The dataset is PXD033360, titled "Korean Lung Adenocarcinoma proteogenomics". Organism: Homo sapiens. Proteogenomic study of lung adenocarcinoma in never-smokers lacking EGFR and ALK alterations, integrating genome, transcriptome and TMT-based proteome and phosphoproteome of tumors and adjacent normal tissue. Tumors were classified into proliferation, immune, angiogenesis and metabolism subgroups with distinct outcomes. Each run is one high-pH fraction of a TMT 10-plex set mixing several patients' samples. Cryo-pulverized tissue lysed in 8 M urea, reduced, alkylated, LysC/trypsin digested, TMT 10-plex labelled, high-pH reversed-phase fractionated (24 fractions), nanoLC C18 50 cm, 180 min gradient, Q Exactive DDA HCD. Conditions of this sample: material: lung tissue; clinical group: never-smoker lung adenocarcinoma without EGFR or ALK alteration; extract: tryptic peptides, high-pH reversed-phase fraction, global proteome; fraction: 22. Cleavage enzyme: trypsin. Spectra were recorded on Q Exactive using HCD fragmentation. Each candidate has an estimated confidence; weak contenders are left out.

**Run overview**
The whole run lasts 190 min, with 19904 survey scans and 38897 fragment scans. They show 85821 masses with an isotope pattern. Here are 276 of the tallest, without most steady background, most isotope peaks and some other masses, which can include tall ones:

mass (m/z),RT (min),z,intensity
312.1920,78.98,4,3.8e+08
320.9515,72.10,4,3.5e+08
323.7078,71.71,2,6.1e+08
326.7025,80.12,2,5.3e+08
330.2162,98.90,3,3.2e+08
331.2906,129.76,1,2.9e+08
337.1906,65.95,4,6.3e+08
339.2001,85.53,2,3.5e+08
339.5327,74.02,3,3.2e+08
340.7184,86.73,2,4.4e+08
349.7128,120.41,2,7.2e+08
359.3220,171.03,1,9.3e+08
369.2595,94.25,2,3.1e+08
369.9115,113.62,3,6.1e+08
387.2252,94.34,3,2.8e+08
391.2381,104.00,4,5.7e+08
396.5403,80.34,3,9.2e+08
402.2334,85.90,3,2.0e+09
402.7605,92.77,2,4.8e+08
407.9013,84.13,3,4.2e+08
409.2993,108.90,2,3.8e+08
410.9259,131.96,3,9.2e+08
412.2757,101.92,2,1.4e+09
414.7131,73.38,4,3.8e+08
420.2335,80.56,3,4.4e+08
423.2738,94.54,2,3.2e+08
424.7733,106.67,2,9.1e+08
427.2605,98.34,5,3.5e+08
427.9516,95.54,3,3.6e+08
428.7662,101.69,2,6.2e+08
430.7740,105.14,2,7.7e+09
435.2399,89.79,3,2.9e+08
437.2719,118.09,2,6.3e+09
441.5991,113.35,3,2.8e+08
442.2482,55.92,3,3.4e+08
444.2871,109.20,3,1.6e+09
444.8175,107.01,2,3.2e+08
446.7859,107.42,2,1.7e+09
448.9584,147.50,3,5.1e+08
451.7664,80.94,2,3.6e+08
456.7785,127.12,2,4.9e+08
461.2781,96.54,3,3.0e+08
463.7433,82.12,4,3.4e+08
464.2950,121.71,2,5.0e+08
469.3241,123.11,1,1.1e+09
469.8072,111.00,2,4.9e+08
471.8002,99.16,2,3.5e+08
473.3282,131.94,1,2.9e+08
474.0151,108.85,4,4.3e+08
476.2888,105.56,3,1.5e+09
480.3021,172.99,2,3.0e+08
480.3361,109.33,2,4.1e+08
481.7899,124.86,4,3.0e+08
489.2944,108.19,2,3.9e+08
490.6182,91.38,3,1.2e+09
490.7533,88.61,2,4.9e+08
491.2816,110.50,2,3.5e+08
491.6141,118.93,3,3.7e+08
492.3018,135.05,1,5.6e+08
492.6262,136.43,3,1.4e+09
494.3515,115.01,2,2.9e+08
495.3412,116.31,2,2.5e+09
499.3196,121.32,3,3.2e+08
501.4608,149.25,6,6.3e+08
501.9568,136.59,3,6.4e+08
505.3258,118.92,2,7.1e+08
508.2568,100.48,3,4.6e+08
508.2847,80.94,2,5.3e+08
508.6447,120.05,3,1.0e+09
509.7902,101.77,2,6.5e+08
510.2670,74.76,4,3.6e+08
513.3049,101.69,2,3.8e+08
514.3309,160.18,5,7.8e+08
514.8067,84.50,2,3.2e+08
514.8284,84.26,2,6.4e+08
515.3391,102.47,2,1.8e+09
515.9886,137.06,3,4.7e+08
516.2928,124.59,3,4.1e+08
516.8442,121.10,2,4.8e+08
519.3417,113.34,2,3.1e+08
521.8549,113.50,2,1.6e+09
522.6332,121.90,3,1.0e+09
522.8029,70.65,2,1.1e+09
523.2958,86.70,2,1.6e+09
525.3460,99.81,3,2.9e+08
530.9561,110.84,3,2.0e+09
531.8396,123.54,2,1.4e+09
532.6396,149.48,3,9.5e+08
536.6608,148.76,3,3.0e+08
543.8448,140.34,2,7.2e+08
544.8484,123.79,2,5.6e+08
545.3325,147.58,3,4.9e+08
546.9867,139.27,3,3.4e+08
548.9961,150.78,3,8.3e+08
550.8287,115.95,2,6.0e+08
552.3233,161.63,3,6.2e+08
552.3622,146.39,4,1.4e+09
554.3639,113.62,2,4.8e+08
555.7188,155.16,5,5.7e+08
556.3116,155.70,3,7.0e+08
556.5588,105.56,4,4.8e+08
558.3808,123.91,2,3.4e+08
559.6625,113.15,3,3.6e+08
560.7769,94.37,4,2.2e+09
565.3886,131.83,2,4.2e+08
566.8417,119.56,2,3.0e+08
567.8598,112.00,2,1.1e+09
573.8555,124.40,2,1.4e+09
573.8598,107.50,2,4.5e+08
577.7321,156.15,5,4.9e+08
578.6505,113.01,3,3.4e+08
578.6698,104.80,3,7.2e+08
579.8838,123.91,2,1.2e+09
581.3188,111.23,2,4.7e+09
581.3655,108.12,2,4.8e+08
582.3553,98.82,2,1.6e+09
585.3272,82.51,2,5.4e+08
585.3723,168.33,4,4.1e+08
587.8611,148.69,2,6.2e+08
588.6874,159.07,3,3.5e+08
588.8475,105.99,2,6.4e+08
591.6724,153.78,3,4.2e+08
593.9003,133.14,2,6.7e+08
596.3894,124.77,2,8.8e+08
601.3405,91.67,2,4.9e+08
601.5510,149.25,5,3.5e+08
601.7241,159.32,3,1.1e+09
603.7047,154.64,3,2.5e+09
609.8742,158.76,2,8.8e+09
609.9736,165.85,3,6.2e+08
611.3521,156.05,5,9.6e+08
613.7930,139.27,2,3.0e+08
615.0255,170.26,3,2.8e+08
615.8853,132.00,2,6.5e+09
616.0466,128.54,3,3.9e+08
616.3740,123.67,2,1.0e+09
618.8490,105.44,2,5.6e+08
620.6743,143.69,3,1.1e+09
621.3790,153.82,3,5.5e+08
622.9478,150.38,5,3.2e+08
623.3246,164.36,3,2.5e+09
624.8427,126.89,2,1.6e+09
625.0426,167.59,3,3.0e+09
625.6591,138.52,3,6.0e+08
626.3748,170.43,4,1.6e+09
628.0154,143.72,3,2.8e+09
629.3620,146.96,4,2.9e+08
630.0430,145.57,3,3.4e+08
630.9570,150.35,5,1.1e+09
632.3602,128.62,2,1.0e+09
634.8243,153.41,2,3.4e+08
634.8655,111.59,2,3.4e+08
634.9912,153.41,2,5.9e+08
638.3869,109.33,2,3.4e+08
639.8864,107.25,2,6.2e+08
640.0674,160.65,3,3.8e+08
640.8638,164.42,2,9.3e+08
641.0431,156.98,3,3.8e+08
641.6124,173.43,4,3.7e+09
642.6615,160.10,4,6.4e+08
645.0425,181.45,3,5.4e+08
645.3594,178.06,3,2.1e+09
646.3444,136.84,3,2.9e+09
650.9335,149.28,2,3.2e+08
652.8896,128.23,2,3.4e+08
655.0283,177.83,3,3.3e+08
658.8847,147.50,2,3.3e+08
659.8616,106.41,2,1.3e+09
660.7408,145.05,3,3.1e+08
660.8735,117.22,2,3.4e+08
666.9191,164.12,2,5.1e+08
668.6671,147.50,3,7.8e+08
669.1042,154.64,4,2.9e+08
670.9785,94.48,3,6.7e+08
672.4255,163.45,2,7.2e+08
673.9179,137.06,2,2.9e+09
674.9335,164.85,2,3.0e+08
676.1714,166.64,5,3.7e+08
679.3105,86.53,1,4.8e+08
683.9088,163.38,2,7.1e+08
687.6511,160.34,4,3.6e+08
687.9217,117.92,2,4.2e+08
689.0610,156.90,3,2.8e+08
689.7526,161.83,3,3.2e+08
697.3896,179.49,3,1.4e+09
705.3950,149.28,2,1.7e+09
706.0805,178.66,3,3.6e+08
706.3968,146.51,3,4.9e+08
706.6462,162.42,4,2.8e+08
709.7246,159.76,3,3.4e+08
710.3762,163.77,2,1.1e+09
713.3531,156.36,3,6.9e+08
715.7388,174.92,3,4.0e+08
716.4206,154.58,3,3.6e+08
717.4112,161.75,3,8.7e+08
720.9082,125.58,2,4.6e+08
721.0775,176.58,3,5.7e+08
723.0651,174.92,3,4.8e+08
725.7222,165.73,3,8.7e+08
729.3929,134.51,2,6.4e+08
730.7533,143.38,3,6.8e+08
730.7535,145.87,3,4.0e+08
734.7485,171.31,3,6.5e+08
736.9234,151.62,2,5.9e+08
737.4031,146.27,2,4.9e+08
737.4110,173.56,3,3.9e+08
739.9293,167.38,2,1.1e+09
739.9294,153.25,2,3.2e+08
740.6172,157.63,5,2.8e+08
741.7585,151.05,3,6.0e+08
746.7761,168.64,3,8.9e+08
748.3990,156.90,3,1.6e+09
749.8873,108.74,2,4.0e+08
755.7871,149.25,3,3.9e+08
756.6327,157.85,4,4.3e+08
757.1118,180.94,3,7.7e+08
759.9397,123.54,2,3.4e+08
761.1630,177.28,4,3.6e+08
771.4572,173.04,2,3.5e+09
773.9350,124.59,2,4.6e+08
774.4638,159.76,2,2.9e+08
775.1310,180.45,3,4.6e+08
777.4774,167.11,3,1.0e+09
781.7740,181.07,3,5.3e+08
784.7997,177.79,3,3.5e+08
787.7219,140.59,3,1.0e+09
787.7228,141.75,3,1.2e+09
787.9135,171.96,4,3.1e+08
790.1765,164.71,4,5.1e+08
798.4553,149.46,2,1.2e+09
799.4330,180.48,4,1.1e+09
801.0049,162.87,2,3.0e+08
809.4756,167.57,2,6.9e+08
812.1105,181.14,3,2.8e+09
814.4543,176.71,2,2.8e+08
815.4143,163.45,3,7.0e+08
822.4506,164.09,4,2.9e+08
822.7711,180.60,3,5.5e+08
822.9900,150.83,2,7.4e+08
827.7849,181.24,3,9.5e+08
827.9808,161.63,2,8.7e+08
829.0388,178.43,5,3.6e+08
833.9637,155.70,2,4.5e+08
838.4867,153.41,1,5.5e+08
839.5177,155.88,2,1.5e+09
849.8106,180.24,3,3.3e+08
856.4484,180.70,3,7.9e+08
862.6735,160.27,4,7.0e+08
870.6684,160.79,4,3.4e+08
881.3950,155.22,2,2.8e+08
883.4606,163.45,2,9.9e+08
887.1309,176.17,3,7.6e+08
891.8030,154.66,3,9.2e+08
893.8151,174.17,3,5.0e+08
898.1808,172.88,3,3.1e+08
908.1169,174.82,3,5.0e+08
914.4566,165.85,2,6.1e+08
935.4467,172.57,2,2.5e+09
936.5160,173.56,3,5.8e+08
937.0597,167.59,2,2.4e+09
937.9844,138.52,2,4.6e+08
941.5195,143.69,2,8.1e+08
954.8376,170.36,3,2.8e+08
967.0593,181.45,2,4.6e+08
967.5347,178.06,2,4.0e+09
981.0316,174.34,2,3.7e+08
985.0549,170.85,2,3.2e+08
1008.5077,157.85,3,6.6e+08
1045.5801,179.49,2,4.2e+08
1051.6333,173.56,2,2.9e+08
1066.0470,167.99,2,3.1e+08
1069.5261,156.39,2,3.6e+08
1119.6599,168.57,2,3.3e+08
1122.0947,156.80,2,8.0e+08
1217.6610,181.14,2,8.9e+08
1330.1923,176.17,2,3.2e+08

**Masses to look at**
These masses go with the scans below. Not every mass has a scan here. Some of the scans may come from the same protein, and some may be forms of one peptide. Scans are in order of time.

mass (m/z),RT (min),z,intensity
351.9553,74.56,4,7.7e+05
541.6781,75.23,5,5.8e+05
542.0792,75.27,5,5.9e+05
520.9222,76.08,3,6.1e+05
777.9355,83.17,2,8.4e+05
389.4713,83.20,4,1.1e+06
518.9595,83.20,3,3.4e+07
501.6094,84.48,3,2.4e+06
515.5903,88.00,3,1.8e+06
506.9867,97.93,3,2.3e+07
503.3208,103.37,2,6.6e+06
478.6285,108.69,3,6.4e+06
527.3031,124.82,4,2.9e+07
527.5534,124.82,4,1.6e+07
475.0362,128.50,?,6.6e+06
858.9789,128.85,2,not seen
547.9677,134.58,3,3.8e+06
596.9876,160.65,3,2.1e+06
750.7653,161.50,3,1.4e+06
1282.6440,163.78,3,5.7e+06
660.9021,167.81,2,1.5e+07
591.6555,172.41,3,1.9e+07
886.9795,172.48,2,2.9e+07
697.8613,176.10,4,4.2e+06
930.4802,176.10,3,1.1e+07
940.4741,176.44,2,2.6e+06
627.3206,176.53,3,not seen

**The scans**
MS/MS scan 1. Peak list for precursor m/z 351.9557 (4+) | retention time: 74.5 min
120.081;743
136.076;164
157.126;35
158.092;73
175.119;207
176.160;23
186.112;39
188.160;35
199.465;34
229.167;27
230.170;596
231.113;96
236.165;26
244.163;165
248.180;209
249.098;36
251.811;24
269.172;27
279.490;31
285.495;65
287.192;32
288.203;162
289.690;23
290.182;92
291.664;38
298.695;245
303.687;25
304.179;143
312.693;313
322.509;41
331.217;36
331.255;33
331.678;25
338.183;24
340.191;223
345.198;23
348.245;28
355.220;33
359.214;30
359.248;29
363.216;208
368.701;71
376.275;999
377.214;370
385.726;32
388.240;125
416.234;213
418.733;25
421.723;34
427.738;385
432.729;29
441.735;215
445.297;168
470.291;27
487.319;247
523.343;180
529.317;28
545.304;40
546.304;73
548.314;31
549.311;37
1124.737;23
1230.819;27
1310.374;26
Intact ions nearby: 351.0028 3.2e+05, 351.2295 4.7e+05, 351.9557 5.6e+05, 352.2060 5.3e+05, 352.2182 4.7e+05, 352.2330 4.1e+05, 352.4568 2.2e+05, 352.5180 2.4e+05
Labelled peaks:
y1: 376.275
y2: 523.343
b1: 331.217
b2: 487.319
b2^2+: 244.163
b3^2+: 312.693
b4^2+: 377.214
b4^3+: 251.811
b5^2+: 441.735
y1-NH3: 359.248
b2-NH3: 470.291
b3-H2O^2+: 303.687
b3-NH3^2+: 304.179
b4-NH3^2+: 368.701
b5-H2O^2+: 432.729
imm. F: 120.081
whole tag: 230.170
Possible sequences:
1) [TMT6plex]-TRHEEFK[TMT6plex] (confidence 0.99)

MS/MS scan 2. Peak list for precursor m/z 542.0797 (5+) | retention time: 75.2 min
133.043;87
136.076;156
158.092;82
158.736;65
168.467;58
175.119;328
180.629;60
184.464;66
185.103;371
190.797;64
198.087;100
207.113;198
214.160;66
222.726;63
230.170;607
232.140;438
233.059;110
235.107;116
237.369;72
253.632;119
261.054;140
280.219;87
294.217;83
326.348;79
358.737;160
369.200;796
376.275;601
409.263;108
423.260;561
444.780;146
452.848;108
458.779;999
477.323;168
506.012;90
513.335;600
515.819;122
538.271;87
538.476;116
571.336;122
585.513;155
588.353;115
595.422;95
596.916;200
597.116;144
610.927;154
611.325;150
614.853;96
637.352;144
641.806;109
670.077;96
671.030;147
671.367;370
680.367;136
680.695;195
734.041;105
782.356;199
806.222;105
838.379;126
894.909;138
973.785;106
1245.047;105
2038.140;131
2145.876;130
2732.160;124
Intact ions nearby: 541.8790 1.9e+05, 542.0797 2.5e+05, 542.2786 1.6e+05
Labelled peaks:
y1: 175.119
y2: 232.140
y3: 369.200
y3^2+: 185.103
y4^2+: 253.632
y13^2+: 782.356
y15^2+: 894.909
b1^2+: 294.217
b2^2+: 358.737
b3^2+: 423.260
b4^2+: 458.779
b6^2+: 571.336
b7^2+: 614.853
b13^3+: 637.352
b14^3+: 680.367
y1-NH3: 158.092
precursor-NH3^5+: 538.271
imm. C(cam): 133.043
whole tag: 230.170
precursor-NH3^5+ 13C: 538.476
Possible sequences:
1) [TMT6plex]-K[TMT6plex]EEAPQSEAPRVEEC[Carbamidomethyl]HHGR as its M+2 isotope (confidence 0.99)

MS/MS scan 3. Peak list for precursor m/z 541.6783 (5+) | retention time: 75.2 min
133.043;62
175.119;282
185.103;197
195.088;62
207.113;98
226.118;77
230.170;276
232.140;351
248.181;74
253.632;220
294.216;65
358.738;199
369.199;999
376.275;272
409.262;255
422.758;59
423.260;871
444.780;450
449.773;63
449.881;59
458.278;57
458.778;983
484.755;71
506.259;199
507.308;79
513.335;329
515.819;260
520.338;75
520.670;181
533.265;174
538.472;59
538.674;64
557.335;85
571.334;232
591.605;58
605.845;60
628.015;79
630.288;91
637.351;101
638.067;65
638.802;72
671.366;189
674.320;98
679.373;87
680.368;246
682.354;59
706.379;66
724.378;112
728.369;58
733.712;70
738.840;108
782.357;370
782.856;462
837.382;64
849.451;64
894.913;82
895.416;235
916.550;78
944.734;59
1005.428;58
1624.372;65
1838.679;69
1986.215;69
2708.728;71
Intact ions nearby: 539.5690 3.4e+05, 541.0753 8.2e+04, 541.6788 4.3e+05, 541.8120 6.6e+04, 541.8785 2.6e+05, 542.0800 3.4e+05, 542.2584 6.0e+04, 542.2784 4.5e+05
Labelled peaks:
y1: 175.119
y2: 232.140
y3: 369.199
y3^2+: 185.103
y4: 506.259
y4^2+: 253.632
y10^2+: 638.802
y11^2+: 674.320
y11^3+: 449.881
y12^2+: 738.840
y13^2+: 782.357
y15^2+: 894.913
b1^2+: 294.216
b2^2+: 358.738
b3^2+: 423.260
b4: 916.550
b4^2+: 458.778
b5^2+: 507.308
b6^2+: 571.334
b8^2+: 679.373
b13^3+: 637.351
b14^3+: 680.368
b15^3+: 733.712
y8-H2O: 1005.428
y10-NH3^2+: 630.288
y14-H2O^2+: 837.382
b4-H2O^2+: 449.773
b7-H2O^2+: 605.845
b9-NH3^2+: 706.379
internal-HG: 195.088
internal-PQ: 226.118
imm. C(cam): 133.043
whole tag: 230.170
y13^2+ 13C: 782.856
Possible sequences:
1) [TMT6plex]-K[TMT6plex]EEAPQSEAPRVEEC[Carbamidomethyl]HHGR (confidence 0.99)

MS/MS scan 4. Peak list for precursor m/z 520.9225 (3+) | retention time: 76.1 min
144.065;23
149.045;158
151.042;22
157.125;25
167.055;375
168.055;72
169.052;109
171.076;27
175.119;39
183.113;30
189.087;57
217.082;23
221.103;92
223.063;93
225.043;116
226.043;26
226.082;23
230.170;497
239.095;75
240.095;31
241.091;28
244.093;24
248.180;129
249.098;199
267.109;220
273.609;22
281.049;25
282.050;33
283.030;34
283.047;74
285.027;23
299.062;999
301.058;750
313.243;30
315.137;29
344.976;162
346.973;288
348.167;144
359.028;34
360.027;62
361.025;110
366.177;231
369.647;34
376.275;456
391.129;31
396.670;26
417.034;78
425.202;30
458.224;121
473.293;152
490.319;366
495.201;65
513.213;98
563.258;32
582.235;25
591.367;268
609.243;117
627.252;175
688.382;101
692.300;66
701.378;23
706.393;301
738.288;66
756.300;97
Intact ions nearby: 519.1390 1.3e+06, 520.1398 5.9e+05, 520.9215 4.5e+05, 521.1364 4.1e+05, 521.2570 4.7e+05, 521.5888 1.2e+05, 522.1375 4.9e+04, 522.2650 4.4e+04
Labelled peaks:
y1: 376.275
y2: 490.319
y3: 591.367
y4: 706.393
b2: 267.109
b3: 366.177
b4: 513.213
b5: 627.252
b6: 756.300
y2-NH3: 473.293
y4-H2O: 688.382
b2-H2O: 249.098
b3-H2O: 348.167
b4-H2O: 495.201
b5-CH4SO: 563.258
b5-H2O: 609.243
b6-CH4SO: 692.300
b6-H2O: 738.288
b6-H2O^2+: 369.647
internal-M[Oxidation]NE: 391.129
whole tag: 230.170
Possible sequences:
1) EHVM[Oxidation]NEVDTNK[TMT6plex] (confidence 0.99)

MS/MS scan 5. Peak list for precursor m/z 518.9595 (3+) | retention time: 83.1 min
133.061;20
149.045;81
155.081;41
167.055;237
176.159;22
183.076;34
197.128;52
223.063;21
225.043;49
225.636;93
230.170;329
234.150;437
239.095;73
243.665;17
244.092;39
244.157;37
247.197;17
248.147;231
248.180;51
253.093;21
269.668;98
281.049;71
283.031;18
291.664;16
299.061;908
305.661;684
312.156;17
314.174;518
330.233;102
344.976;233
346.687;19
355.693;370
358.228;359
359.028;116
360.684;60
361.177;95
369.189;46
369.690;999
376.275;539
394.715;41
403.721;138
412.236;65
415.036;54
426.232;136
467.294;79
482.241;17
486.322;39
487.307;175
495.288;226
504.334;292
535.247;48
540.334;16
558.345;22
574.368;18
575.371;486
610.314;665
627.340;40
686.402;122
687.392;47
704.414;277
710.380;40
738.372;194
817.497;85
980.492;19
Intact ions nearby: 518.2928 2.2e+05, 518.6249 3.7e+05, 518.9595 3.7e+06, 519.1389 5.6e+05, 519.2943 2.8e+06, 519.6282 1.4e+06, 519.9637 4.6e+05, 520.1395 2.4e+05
Labelled peaks:
y1: 376.275
y2: 504.334
y3: 575.371
y4: 704.414
y5: 817.497
b1: 358.228
b2: 495.288
b2^2+: 248.147
b3: 610.314
b3^2+: 305.661
b4: 738.372
b4^2+: 369.690
b5^2+: 426.232
b6: 980.492
y2-H2O: 486.322
y2-NH3: 487.307
y2-NH3^2+: 244.157
y3-NH3: 558.345
y4-H2O: 686.402
y4-NH3: 687.392
b4-H2O^2+: 360.684
b4-NH3^2+: 361.177
b6-NH3^2+: 482.241
a1: 330.233
a2: 467.294
a4: 710.380
internal-DQ: 244.092
internal-HD: 253.093
whole tag: 230.170
Possible sequences:
1) [TMT6plex]-QHDQLEAQK[TMT6plex] (confidence 0.99)

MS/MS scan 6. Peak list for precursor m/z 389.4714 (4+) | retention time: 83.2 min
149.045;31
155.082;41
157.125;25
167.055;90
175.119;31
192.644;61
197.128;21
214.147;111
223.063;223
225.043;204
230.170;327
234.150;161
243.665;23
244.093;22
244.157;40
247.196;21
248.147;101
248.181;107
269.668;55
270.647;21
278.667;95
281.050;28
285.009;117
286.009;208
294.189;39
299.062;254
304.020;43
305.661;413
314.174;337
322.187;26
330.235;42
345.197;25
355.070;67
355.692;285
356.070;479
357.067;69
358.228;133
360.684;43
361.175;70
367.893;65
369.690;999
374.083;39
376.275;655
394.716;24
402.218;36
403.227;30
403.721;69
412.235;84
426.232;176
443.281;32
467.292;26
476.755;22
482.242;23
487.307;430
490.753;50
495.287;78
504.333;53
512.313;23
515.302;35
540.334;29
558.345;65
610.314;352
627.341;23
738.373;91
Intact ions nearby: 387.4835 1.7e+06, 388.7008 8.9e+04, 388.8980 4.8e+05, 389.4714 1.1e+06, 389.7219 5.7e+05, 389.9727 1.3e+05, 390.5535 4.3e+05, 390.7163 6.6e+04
The same neutral mass as scan 5, in a different charge state and at about the same time. Shared peaks include scan 5's b2^2+, b3, b3^2+, b4, b4^2+, b5^2+, y1 and y2.
Labelled peaks:
y1: 376.275
y2: 504.333
b1: 358.228
b2: 495.287
b2^2+: 248.147
b3: 610.314
b3^2+: 305.661
b4: 738.373
b4^2+: 369.690
b5^2+: 426.232
b6^2+: 490.753
y2-NH3: 487.307
y2-NH3^2+: 244.157
y3-NH3: 558.345
b4-H2O^2+: 360.684
b4-NH3^2+: 361.175
b6-NH3^2+: 482.242
a1: 330.235
a2: 467.292
internal-DQ: 244.093
whole tag: 230.170
Possible sequences:
1) [TMT6plex]-QHDQLEAQK[TMT6plex] (confidence 0.99)

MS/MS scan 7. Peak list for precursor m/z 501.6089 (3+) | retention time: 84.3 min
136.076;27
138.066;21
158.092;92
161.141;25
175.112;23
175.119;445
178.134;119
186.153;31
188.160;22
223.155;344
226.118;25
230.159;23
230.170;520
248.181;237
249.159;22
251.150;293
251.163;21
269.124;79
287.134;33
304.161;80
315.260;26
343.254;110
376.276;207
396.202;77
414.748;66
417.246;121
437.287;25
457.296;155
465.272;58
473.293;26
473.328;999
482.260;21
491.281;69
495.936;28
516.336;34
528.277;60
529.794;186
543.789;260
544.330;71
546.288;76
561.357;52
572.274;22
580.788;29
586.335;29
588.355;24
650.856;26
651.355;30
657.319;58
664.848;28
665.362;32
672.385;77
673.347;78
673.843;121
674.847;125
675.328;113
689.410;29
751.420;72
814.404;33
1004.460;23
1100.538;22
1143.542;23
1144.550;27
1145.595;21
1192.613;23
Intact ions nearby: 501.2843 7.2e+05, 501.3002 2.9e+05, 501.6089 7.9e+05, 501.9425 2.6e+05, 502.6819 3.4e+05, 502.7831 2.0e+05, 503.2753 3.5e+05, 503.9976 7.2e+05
Labelled peaks:
y1: 175.119
y2: 304.161
y3: 417.246
y4: 546.288
y5: 675.328
y9^2+: 580.788
b1: 343.254
b2: 457.296
b3: 544.330
b4: 672.385
b5^2+: 414.748
b7^2+: 543.789
b9^2+: 664.848
y1-NH3: 158.092
y2-NH3: 287.134
y4-H2O: 528.277
y5-H2O: 657.319
y6-NH3: 814.404
y9-NH3: 1143.542
y9-NH3^2+: 572.274
a1: 315.260
a3: 516.336
precursor-NH3^3+: 495.936
whole tag: 230.170
y9-NH3 13C: 1144.550
Possible sequences:
1) [TMT6plex]-INSQREEIER (confidence 0.99)

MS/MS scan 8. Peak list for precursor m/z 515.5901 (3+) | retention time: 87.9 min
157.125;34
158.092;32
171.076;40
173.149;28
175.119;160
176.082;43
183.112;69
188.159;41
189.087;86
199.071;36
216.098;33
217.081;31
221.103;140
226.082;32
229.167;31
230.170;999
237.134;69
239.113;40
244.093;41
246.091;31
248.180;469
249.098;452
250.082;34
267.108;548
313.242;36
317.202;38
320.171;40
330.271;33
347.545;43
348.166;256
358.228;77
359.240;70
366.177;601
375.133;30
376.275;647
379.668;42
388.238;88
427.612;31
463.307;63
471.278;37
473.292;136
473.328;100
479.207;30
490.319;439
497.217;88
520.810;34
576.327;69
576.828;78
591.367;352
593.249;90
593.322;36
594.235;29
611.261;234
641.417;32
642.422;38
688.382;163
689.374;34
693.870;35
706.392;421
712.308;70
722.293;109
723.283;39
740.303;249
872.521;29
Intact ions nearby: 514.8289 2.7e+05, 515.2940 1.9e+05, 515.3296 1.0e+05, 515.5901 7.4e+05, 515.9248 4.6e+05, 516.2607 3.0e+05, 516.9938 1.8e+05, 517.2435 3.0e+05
Compared with scan 4, the neutral mass is about 16.00 Da lighter. Shared peaks include scan 4's b2, b3, y1, y2, y3 and y4. Shifted by that mass: that scan's b4 to 497.217, b5 to 611.261, b6 to 740.303.
Labelled peaks:
y1: 376.275
y2: 490.319
y3: 591.367
y4: 706.392
b2: 267.108
b3: 366.177
b4: 497.217
b5: 611.261
b6: 740.303
y2-NH3: 473.292
y4-H2O: 688.382
b2-H2O: 249.098
b3-H2O: 348.166
b4-H2O: 479.207
b5-H2O: 593.249
b5-NH3: 594.235
b6-H2O: 722.293
b6-NH3: 723.283
a2: 239.113
a6: 712.308
internal-DT-CO: 189.087
internal-DT-H2O: 199.071
internal-TN: 216.098
internal-DT: 217.081
internal-NE-H2O: 226.082
internal-HV: 237.134
internal-NE: 244.093
internal-MN: 246.091
internal-MNE: 375.133
whole tag: 230.170
Possible sequences:
1) EHVMNEVDTNK[TMT6plex] (confidence 0.99)

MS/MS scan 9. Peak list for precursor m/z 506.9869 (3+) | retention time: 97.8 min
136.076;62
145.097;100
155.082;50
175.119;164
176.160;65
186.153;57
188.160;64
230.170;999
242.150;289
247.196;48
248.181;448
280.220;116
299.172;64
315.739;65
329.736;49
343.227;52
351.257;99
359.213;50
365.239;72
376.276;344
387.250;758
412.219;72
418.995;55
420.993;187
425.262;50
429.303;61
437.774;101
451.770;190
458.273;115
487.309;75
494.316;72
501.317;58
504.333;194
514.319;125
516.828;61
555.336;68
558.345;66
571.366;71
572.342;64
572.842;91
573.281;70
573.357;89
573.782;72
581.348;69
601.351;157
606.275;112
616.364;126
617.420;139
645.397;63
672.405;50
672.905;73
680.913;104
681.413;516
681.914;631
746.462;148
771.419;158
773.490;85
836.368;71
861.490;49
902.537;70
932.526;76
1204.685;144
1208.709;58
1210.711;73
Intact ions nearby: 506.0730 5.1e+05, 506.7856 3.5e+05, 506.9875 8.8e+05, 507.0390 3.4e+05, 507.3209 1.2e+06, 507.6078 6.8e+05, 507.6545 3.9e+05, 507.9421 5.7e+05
Labelled peaks:
y1: 376.276
y2: 504.333
y3: 617.420
y4: 746.462
y5: 861.490
y6: 932.526
b2^2+: 329.736
b3: 773.490
b3^2+: 387.250
b4: 902.537
b4^2+: 451.770
b6^2+: 572.342
y2-NH3: 487.309
precursor-NH3^3+: 501.317
whole tag: 230.170
Possible sequences:
1) [TMT6plex]-K[TMT6plex]ADELQK[TMT6plex] (confidence 0.99)

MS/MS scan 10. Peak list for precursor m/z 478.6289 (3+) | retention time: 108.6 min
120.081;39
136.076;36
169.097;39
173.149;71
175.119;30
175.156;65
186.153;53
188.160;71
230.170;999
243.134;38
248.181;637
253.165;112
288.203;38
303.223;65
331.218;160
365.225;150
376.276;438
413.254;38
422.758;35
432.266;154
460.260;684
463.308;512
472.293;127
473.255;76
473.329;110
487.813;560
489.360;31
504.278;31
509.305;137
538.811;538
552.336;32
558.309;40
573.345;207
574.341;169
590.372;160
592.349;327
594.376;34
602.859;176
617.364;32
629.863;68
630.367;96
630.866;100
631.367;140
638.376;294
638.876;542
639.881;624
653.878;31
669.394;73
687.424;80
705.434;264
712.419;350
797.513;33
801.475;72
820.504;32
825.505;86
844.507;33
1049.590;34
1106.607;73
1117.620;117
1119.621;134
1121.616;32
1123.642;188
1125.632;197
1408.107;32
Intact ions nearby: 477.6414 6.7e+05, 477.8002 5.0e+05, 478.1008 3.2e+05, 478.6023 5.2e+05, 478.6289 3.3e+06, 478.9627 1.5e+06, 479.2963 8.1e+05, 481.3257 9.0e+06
Labelled peaks:
y1: 376.276
y2: 463.308
y3: 592.349
y4: 705.434
y6^2+: 487.813
y7^2+: 552.336
b1: 331.218
b2: 460.260
b3: 573.345
b4^2+: 365.225
y3-H2O: 574.341
y4-H2O: 687.424
y5-NH3: 844.507
y5-NH3^2+: 422.758
b4-NH3: 712.419
b5-NH3: 825.505
b5-NH3^2+: 413.254
a1: 303.223
a2: 432.266
whole tag: 230.170
Possible sequences:
1) [TMT6plex]-TELRLESK[TMT6plex] (confidence 0.99)

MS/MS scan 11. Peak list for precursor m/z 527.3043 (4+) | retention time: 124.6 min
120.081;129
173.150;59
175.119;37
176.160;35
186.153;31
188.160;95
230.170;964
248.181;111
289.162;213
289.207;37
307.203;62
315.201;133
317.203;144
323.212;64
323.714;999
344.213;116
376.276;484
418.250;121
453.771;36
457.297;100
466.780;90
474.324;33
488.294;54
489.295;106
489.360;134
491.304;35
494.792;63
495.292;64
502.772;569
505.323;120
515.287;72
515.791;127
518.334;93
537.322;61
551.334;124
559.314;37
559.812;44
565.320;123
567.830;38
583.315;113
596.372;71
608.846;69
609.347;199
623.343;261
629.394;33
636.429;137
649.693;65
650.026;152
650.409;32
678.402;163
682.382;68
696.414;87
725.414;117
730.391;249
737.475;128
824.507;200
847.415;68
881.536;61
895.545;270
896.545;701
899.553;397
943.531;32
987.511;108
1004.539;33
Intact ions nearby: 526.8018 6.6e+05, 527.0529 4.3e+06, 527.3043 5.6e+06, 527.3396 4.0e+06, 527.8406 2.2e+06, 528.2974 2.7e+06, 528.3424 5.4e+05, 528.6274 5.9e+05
Labelled peaks:
y1: 376.276
y3^2+: 323.714
y6^2+: 494.792
y7^2+: 551.334
y8^2+: 608.846
y9^2+: 682.382
b1: 344.213
b2: 457.297
b3^2+: 307.203
b6: 1004.539
b6^2+: 502.772
b7^2+: 559.314
b8^2+: 623.343
b10^2+: 730.391
y3-NH3: 629.394
y3-NH3^2+: 315.201
b3-NH3: 596.372
b4-NH3: 725.414
b6-NH3: 987.511
imm. F: 120.081
whole tag: 230.170
y6^2+ 13C: 495.292
b7^2+ 13C: 559.812
y8^2+ 13C: 609.347
Possible sequences:
1) [TMT6plex]-NLREFDLQVDNRK[TMT6plex] as its M+1 isotope (confidence 0.99)

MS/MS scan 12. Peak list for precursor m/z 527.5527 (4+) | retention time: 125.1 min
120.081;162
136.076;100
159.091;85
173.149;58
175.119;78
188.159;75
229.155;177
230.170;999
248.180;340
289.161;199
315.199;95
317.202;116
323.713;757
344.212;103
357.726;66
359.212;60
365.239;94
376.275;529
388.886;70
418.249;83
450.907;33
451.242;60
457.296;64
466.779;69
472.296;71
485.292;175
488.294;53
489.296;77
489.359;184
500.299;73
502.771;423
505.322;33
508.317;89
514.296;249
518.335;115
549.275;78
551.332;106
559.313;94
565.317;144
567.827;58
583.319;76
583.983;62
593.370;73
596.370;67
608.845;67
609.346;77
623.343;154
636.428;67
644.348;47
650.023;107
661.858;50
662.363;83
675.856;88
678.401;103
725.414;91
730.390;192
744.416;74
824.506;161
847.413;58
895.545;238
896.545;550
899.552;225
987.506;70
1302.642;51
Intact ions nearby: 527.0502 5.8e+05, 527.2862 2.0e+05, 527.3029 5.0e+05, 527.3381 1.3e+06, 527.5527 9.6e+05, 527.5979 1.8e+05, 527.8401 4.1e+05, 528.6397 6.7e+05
Labelled peaks:
y1: 376.275
y3^2+: 323.713
y7^2+: 551.332
y8^2+: 608.845
b1: 344.212
b2: 457.296
b6^2+: 502.771
b7^2+: 559.313
b8^2+: 623.343
b10^2+: 730.390
y3-NH3^2+: 315.199
y4-NH3: 744.416
b3-NH3: 596.370
b4-NH3: 725.414
b6-NH3: 987.506
imm. F: 120.081
whole tag: 230.170
y8^2+ 13C: 609.346
Possible sequences:
1) [TMT6plex]-NLREFDLQVDNRK[TMT6plex] as its M+2 isotope (confidence 0.99)

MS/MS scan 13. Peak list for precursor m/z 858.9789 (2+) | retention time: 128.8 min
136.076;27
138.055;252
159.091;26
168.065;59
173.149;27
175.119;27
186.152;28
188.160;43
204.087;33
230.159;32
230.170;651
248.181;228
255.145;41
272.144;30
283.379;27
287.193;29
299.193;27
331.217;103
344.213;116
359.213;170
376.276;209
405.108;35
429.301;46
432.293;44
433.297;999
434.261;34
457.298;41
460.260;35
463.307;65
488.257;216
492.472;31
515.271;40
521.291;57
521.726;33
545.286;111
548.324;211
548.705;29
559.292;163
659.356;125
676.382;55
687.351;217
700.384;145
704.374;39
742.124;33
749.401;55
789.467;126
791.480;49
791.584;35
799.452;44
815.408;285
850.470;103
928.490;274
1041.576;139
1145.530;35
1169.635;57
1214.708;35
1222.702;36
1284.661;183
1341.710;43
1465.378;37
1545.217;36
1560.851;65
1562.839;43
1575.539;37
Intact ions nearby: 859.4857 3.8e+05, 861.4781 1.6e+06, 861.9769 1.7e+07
Labelled peaks:
y1: 376.276
y2: 433.297
y3: 548.324
y4: 676.382
y5: 789.467
b1: 359.213
b2: 488.257
b3: 559.292
b4: 687.351
b5: 815.408
b6: 928.490
b7: 1041.576
b8: 1169.635
b9: 1284.661
y4-NH3: 659.356
a1: 331.217
a2: 460.260
precursor-NH3^2+: 850.470
whole tag: 230.170
Possible sequences:
1) [TMT6plex]-EEAQQLLQN[Deamidated]GK[TMT6plex] (confidence 0.99)

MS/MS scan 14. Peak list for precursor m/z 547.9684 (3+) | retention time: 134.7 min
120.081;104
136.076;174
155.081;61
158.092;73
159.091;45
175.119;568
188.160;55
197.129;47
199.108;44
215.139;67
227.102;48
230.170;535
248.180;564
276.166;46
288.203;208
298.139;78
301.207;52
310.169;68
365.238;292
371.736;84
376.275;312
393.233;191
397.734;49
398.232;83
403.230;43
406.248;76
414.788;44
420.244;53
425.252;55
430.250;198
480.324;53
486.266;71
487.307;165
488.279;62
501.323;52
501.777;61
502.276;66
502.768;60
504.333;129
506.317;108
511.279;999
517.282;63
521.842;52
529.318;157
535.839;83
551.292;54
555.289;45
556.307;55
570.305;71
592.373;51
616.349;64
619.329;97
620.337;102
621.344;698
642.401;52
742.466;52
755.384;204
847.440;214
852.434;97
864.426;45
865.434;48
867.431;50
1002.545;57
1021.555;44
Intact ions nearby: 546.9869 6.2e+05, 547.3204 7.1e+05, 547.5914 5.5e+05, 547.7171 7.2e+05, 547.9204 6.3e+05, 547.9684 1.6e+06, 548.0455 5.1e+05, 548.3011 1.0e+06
Labelled peaks: none made
Possible sequences: unidentified

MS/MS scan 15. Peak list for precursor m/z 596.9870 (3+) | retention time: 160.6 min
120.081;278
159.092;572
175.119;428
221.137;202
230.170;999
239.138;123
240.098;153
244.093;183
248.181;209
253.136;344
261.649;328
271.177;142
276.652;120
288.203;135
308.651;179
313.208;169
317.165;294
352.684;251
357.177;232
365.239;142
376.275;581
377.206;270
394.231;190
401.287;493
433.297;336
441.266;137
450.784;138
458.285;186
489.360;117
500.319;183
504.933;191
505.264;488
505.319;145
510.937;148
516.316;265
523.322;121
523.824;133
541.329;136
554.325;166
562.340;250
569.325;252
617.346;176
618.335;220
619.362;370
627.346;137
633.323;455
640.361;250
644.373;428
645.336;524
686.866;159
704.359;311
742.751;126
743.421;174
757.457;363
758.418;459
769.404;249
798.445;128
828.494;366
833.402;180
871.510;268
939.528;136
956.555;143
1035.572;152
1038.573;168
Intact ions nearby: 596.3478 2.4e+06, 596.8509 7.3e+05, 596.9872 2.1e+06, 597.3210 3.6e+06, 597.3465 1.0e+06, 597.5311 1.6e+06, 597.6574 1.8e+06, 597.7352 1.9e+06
Labelled peaks:
y1: 175.119
y2: 288.203
y3: 401.287
y4: 516.316
y5: 644.373
y6: 757.457
y7: 828.494
y8: 956.555
b1: 377.206
b2: 505.264
b3: 633.323
b4: 704.359
b5: 833.402
y2-NH3: 271.177
y5-NH3: 627.346
y8-NH3: 939.528
b2-CH4SO: 441.266
b3-CH4SO: 569.325
b4-CH4SO: 640.361
b5-CH4SO: 769.404
internal-LQD: 357.177
whole tag: 230.170
Possible sequences:
1) [TMT6plex]-M[Oxidation]QQAEQALQDILR (confidence 0.99)

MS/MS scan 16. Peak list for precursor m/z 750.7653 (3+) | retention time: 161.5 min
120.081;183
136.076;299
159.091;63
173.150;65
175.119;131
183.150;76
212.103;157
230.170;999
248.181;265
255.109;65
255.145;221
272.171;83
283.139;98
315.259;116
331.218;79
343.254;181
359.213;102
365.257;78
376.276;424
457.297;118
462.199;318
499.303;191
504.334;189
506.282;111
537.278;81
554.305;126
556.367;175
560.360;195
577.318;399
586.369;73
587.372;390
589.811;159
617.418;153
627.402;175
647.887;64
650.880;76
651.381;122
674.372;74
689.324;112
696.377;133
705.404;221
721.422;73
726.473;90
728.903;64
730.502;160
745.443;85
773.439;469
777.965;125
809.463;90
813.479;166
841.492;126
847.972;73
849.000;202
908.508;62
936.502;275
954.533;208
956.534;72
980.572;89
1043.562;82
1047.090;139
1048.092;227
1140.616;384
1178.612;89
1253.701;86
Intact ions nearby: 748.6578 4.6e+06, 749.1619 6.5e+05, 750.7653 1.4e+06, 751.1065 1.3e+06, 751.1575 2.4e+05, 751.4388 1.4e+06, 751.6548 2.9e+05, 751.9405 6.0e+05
Labelled peaks:
y1: 175.119
y2: 272.171
y5: 554.305
y7: 696.377
y8: 809.463
y9: 956.534
y10: 1043.562
y11: 1140.616
y12: 1253.701
y13^2+: 705.404
y16^2+: 847.972
b1: 343.254
b2: 457.297
b3: 556.367
b4: 627.402
b5: 726.473
b6: 841.492
b7^2+: 499.303
b10^2+: 647.887
b11^2+: 721.422
b12^2+: 777.965
b13^2+: 813.479
b14^2+: 849.000
y2-NH3: 255.145
y5-NH3: 537.278
b7-NH3: 980.572
a1: 315.259
internal-APN: 283.139
imm. F: 120.081
whole tag: 230.170
Possible sequences:
1) [TMT6plex]-INVAVDRLPSFLAAPNAPR (confidence 0.99)

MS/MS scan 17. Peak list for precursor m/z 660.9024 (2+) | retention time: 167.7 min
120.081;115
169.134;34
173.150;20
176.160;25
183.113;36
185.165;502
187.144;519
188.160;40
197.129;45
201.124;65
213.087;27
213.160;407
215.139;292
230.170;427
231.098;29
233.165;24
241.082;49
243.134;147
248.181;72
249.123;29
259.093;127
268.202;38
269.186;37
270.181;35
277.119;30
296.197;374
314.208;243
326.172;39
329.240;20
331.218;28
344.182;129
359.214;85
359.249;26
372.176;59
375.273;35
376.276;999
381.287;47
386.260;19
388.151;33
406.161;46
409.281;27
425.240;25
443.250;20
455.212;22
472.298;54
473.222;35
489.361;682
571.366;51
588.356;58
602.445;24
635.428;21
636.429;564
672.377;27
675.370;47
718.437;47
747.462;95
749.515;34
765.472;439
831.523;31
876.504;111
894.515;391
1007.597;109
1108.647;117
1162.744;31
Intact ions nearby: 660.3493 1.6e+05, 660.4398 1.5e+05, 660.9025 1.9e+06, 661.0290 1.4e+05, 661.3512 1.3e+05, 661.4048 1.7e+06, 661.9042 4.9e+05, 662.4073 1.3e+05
Labelled peaks:
y1: 376.276
y2: 489.361
y3: 636.429
y4: 765.472
y5: 894.515
y6: 1007.597
y7: 1108.647
b2: 213.160
b3: 314.208
y1-NH3: 359.249
y4-H2O: 747.462
y5-H2O: 876.504
b3-H2O: 296.197
b4-H2O: 409.281
a2: 185.165
internal-VT-H2O: 183.113
internal-TL-CO: 187.144
internal-TL-H2O: 197.129
internal-VT: 201.124
internal-TL: 215.139
internal-EE-CO: 231.098
internal-EE-H2O: 241.082
internal-LE: 243.134
internal-EF-CO: 249.123
internal-EE: 259.093
internal-EF: 277.119
internal-TLE-H2O: 326.172
internal-TLE: 344.182
internal-LEE: 372.176
internal-EEF-H2O: 388.151
internal-EEF: 406.161
internal-VTLE: 443.250
internal-TLEE: 473.222
imm. F: 120.081
whole tag: 230.170
Possible sequences:
1) LVTLEEFLK[TMT6plex] (confidence 0.99)

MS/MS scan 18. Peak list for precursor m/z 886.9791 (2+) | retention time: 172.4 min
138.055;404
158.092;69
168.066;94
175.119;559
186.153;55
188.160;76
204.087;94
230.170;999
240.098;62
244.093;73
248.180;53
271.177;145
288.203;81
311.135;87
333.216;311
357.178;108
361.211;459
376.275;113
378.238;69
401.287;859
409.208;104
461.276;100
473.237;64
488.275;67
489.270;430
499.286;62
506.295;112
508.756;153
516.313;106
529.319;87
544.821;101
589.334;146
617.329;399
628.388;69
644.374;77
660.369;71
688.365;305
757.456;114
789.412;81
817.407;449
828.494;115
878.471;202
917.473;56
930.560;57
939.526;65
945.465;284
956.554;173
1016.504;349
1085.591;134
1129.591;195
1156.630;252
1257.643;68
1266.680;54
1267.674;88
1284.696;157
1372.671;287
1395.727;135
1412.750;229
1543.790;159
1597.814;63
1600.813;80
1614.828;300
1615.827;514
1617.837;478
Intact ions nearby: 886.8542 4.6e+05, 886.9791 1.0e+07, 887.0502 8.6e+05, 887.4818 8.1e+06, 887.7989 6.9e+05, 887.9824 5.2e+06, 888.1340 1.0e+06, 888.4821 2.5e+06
Compared with scan 15, this peptide measures about 16.00 Da lighter. Recurring here: scan 15's y1, y2, y3, y4, y5, y6, y7 and y8. Moved by the same mass: that scan's b1 to 361.211, b2 to 489.270, b3 to 617.329, b4 to 688.365, b5 to 817.407.
Labelled peaks:
y1: 175.119
y2: 288.203
y3: 401.287
y4: 516.313
y5: 644.374
y6: 757.456
y7: 828.494
y8: 956.554
y9: 1085.591
y10: 1156.630
y11: 1284.696
y12: 1412.750
b1: 361.211
b2: 489.270
b3: 617.329
b4: 688.365
b5: 817.407
b6: 945.465
b7: 1016.504
b8: 1129.591
b9: 1257.643
b10: 1372.671
y1-NH3: 158.092
y2-NH3: 271.177
y4-NH3: 499.286
y8-NH3: 939.526
y11-H2O: 1266.680
y11-NH3: 1267.674
y12-NH3: 1395.727
a1: 333.216
a2: 461.276
a3: 589.334
a4: 660.369
a5: 789.412
a6: 917.473
precursor-NH3^2+: 878.471
internal-QD: 244.093
internal-LQD: 357.178
whole tag: 230.170
Possible sequences:
1) [TMT6plex]-MQQAEQALQDILR (confidence 0.99)

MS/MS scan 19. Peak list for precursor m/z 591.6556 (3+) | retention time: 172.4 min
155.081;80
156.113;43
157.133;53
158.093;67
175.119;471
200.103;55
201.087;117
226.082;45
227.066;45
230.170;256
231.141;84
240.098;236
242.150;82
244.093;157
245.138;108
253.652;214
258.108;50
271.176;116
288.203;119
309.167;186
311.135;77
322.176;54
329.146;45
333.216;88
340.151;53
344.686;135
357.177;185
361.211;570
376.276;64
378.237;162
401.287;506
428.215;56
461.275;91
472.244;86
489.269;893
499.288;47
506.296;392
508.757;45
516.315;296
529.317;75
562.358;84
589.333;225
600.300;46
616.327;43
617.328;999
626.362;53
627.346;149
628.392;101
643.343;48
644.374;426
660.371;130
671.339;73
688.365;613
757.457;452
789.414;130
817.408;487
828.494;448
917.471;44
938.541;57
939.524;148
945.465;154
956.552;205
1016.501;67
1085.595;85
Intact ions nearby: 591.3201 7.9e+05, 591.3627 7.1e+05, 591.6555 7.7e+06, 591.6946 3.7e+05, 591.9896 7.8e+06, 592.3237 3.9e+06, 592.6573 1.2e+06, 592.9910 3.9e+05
The same neutral mass as scan 18, at another charge and at about the same time. Recurring here: scan 18's y2, y3, y4, y5, y6, y7, y8 and y9.
Labelled peaks:
y1: 175.119
y2: 288.203
y3: 401.287
y4: 516.315
y5: 644.374
y6: 757.457
y7: 828.494
y8: 956.552
y9: 1085.595
b1: 361.211
b2: 489.269
b3: 617.328
b4: 688.365
b5: 817.408
b6: 945.465
b7: 1016.501
y1-NH3: 158.093
y2-NH3: 271.176
y4-NH3: 499.288
y5-H2O: 626.362
y5-NH3: 627.346
y8-H2O: 938.541
y8-NH3: 939.524
b2-NH3: 472.244
b3-NH3: 600.300
b4-NH3: 671.339
a1: 333.216
a2: 461.275
a3: 589.333
a4: 660.371
a5: 789.414
a6: 917.471
internal-QA: 200.103
internal-AE: 201.087
internal-EQ-H2O: 240.098
internal-LQ: 242.150
internal-QD: 244.093
internal-EQ: 258.108
internal-QAE-H2O: 311.135
internal-QAE: 329.146
internal-LQD: 357.177
internal-ALQD: 428.215
whole tag: 230.170
Possible sequences:
1) [TMT6plex]-MQQAEQALQDILR (confidence 0.99)

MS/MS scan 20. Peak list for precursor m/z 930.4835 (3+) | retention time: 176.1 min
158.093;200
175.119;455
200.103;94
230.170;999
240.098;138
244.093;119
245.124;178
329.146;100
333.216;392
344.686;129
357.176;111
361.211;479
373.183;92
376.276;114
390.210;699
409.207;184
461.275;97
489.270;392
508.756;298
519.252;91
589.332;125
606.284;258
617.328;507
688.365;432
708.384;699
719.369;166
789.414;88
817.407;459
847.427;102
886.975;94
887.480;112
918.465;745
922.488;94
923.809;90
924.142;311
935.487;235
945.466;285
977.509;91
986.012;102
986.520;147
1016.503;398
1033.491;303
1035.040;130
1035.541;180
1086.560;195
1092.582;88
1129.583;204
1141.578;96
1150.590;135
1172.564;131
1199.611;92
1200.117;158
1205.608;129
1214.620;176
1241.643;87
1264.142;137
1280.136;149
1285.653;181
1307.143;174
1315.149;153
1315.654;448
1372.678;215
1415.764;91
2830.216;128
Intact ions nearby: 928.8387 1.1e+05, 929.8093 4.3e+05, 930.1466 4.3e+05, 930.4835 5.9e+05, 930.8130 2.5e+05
Labelled peaks:
y1: 175.119
y4: 390.210
y5: 519.252
y6: 606.284
y7: 719.369
y8: 847.427
y9: 918.465
y10: 1033.491
y13: 1415.764
y13^2+: 708.384
y18^2+: 986.012
b1: 361.211
b2: 489.270
b3: 617.328
b4: 688.365
b5: 817.407
b6: 945.466
b7: 1016.503
b8: 1129.583
b10: 1372.678
b14^2+: 935.487
b16^2+: 1035.040
b19^2+: 1199.611
y1-NH3: 158.093
y2-NH3: 245.124
y4-NH3: 373.183
y11-NH3: 1172.564
y12-NH3: 1285.653
y18-NH3^2+: 977.509
y21-NH3^2+: 1141.578
y22-NH3^2+: 1205.608
a1: 333.216
a2: 461.275
a3: 589.332
a5: 789.414
precursor-H2O^3+: 923.809
precursor-NH3^3+: 924.142
internal-QA: 200.103
internal-QD: 244.093
internal-QAE: 329.146
internal-LQD: 357.176
whole tag: 230.170
y18^2+ 13C: 986.520
b16^2+ 13C: 1035.541
b19^2+ 13C: 1200.117
Possible sequences:
1) [TMT6plex]-MQQAEQALQDILRDAQISEGASR as its M+2 isotope (confidence 0.99)

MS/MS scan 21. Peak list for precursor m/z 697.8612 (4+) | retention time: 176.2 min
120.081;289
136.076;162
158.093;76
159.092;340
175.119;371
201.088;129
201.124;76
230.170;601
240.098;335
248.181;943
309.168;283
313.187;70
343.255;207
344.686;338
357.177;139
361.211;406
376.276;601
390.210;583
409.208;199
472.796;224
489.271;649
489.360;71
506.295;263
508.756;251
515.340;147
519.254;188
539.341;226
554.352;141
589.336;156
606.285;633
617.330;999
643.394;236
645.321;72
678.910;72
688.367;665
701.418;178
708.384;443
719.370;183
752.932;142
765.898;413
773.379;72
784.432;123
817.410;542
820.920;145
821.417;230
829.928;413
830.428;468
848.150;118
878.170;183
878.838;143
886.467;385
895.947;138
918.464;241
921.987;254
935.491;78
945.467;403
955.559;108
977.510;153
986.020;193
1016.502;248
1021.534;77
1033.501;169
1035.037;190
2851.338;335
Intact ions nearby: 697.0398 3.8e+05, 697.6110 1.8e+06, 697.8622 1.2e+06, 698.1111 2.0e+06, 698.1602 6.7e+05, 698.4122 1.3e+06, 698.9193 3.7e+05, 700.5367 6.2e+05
Labelled peaks:
y1: 175.119
y4: 390.210
y5: 519.254
y6: 606.285
y7: 719.370
y9: 918.464
y10: 1033.501
y13^2+: 708.384
y14^2+: 765.898
y15^2+: 829.928
y16^2+: 886.467
y17^2+: 921.987
y18^2+: 986.020
b1: 361.211
b2: 489.271
b3: 617.330
b4: 688.367
b5: 817.410
b6: 945.467
b7: 1016.502
b14^2+: 935.491
b16^2+: 1035.037
y1-NH3: 158.093
y15-H2O^2+: 820.920
y15-NH3^2+: 821.417
y18-NH3^2+: 977.510
a3: 589.336
internal-AE: 201.088
internal-IS: 201.124
internal-QAL: 313.187
internal-LQD: 357.177
whole tag: 230.170
y15^2+ 13C: 830.428
Possible sequences:
1) [TMT6plex]-MQQAEQALQDILRDAQISEGASR as its M+1 isotope (confidence 0.99)

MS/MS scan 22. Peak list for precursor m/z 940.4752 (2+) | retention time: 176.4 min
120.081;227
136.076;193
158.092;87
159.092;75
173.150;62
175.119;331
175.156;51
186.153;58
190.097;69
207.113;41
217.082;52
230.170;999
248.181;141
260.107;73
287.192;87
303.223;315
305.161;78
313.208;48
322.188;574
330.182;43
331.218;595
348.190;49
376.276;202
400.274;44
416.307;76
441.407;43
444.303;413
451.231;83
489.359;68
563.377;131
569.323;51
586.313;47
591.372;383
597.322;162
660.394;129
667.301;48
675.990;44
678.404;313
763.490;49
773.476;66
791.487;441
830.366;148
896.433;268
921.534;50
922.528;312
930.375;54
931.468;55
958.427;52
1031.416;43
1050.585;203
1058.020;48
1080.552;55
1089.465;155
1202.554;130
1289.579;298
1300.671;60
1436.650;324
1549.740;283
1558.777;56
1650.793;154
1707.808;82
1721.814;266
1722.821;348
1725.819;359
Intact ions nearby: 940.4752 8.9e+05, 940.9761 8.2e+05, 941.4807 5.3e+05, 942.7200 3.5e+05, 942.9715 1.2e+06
Labelled peaks:
y1: 175.119
y2: 322.188
y3: 451.231
y5: 667.301
y6: 830.366
y7: 958.427
y8: 1089.465
y9: 1202.554
y10: 1289.579
y11: 1436.650
y12: 1549.740
b1: 331.218
b2: 444.303
b3: 591.372
b4: 678.404
b5: 791.487
b6: 922.528
b7: 1050.585
b9: 1300.671
b11: 1558.777
y1-NH3: 158.092
y2-NH3: 305.161
b4-H2O: 660.394
b5-H2O: 773.476
a1: 303.223
a2: 416.307
a3: 563.377
a5: 763.490
precursor-H2O^2+: 931.468
internal-SE: 217.082
internal-MQ: 260.107
internal-LFS-H2O: 330.182
internal-LFS: 348.190
imm. F: 120.081
imm. Y: 136.076
whole tag: 230.170
Possible sequences:
1) [TMT6plex]-TLFSLMQYSEEFR (confidence 0.99)

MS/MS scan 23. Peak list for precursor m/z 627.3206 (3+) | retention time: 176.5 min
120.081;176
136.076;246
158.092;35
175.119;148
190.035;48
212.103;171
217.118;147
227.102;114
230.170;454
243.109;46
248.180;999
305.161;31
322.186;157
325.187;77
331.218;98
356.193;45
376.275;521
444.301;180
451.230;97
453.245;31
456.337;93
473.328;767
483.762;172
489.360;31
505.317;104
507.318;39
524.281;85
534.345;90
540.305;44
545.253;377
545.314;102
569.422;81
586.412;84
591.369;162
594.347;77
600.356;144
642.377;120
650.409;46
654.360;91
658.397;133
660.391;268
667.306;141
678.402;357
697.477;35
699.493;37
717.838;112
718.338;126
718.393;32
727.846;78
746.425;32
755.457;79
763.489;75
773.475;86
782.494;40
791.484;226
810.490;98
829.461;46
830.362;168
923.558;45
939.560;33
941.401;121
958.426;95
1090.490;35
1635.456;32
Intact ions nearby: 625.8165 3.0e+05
The same neutral mass as scan 22, at another charge and at about the same time. Recurring here: scan 22's b4, b5, y1, y2, y3, y5, y6 and y7.
Labelled peaks:
y1: 175.119
y2: 322.186
y3: 451.230
y5: 667.306
y6: 830.362
y7: 958.426
b1: 331.218
b2: 444.301
b3: 591.369
b4: 678.402
b5: 791.484
y1-NH3: 158.092
y2-NH3: 305.161
y7-NH3: 941.401
b4-H2O: 660.391
b5-H2O: 773.475
a4: 650.409
a5: 763.489
imm. F: 120.081
imm. Y: 136.076
whole tag: 230.170
Possible sequences:
1) [TMT6plex]-TLFSLMQYSEEFR (confidence 0.99)

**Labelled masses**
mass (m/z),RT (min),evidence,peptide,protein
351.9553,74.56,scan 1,[TMT6plex]-TRHEEFK[TMT6plex],NUCB2
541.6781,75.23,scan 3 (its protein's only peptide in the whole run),[TMT6plex]-K[TMT6plex]EEAPQSEAPRVEEC[Carbamidomethyl]HHGR,ITPRID2 (rests on one peptide)
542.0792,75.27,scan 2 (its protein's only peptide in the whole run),[TMT6plex]-K[TMT6plex]EEAPQSEAPRVEEC[Carbamidomethyl]HHGR as its M+2 isotope,ITPRID2 (rests on one peptide)
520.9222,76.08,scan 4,EHVM[Oxidation]NEVDTNK[TMT6plex],NUCB2
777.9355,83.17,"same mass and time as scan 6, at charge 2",[TMT6plex]-QHDQLEAQK[TMT6plex],NUCB2
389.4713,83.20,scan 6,[TMT6plex]-QHDQLEAQK[TMT6plex],NUCB2
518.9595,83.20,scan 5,[TMT6plex]-QHDQLEAQK[TMT6plex],NUCB2
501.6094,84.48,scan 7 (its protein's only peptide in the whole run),[TMT6plex]-INSQREEIER,TLK2 (rests on one peptide)
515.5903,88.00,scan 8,EHVMNEVDTNK[TMT6plex],NUCB2
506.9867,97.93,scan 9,[TMT6plex]-K[TMT6plex]ADELQK[TMT6plex],NUCB2
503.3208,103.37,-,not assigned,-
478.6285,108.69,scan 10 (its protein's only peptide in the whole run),[TMT6plex]-TELRLESK[TMT6plex],SGCD (rests on one peptide)
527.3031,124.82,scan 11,[TMT6plex]-NLREFDLQVDNRK[TMT6plex] as its M+1 isotope,LAMC2
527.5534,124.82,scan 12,[TMT6plex]-NLREFDLQVDNRK[TMT6plex] as its M+2 isotope,LAMC2
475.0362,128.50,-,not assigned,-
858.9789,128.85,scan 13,[TMT6plex]-EEAQQLLQN[Deamidated]GK[TMT6plex],LAMC2
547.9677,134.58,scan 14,not assigned,-
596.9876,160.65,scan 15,[TMT6plex]-M[Oxidation]QQAEQALQDILR,LAMC2
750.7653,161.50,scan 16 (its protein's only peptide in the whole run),[TMT6plex]-INVAVDRLPSFLAAPNAPR,PYROXD2 (rests on one peptide)
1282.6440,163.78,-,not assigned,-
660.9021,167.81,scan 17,LVTLEEFLK[TMT6plex],NUCB2
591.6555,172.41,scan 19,[TMT6plex]-MQQAEQALQDILR,LAMC2
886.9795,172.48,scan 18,[TMT6plex]-MQQAEQALQDILR,LAMC2
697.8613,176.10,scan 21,[TMT6plex]-MQQAEQALQDILRDAQISEGASR as its M+1 isotope,LAMC2
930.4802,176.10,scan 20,[TMT6plex]-MQQAEQALQDILRDAQISEGASR as its M+2 isotope,LAMC2
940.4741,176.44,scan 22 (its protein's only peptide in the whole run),[TMT6plex]-TLFSLMQYSEEFR,ITGAM (rests on one peptide)
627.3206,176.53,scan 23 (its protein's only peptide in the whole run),[TMT6plex]-TLFSLMQYSEEFR,ITGAM (rests on one peptide)

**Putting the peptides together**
- Scans 1, 4, 5, 6, 8, 9 and 17: 5 peptides of Nucleobindin-2 (NUCB2, P80303). These scans cover residues 172-178, 299-309, 312-320, 364-370 and 378-386 of its 420 residues.
- Scans 11, 12, 13, 15, 18, 19, 20 and 21: 4 peptides of Laminin subunit gamma-2 (LAMC2, Q13753). These scans cover residues 653-675, 904-914 and 954-966 of its 1193 residues.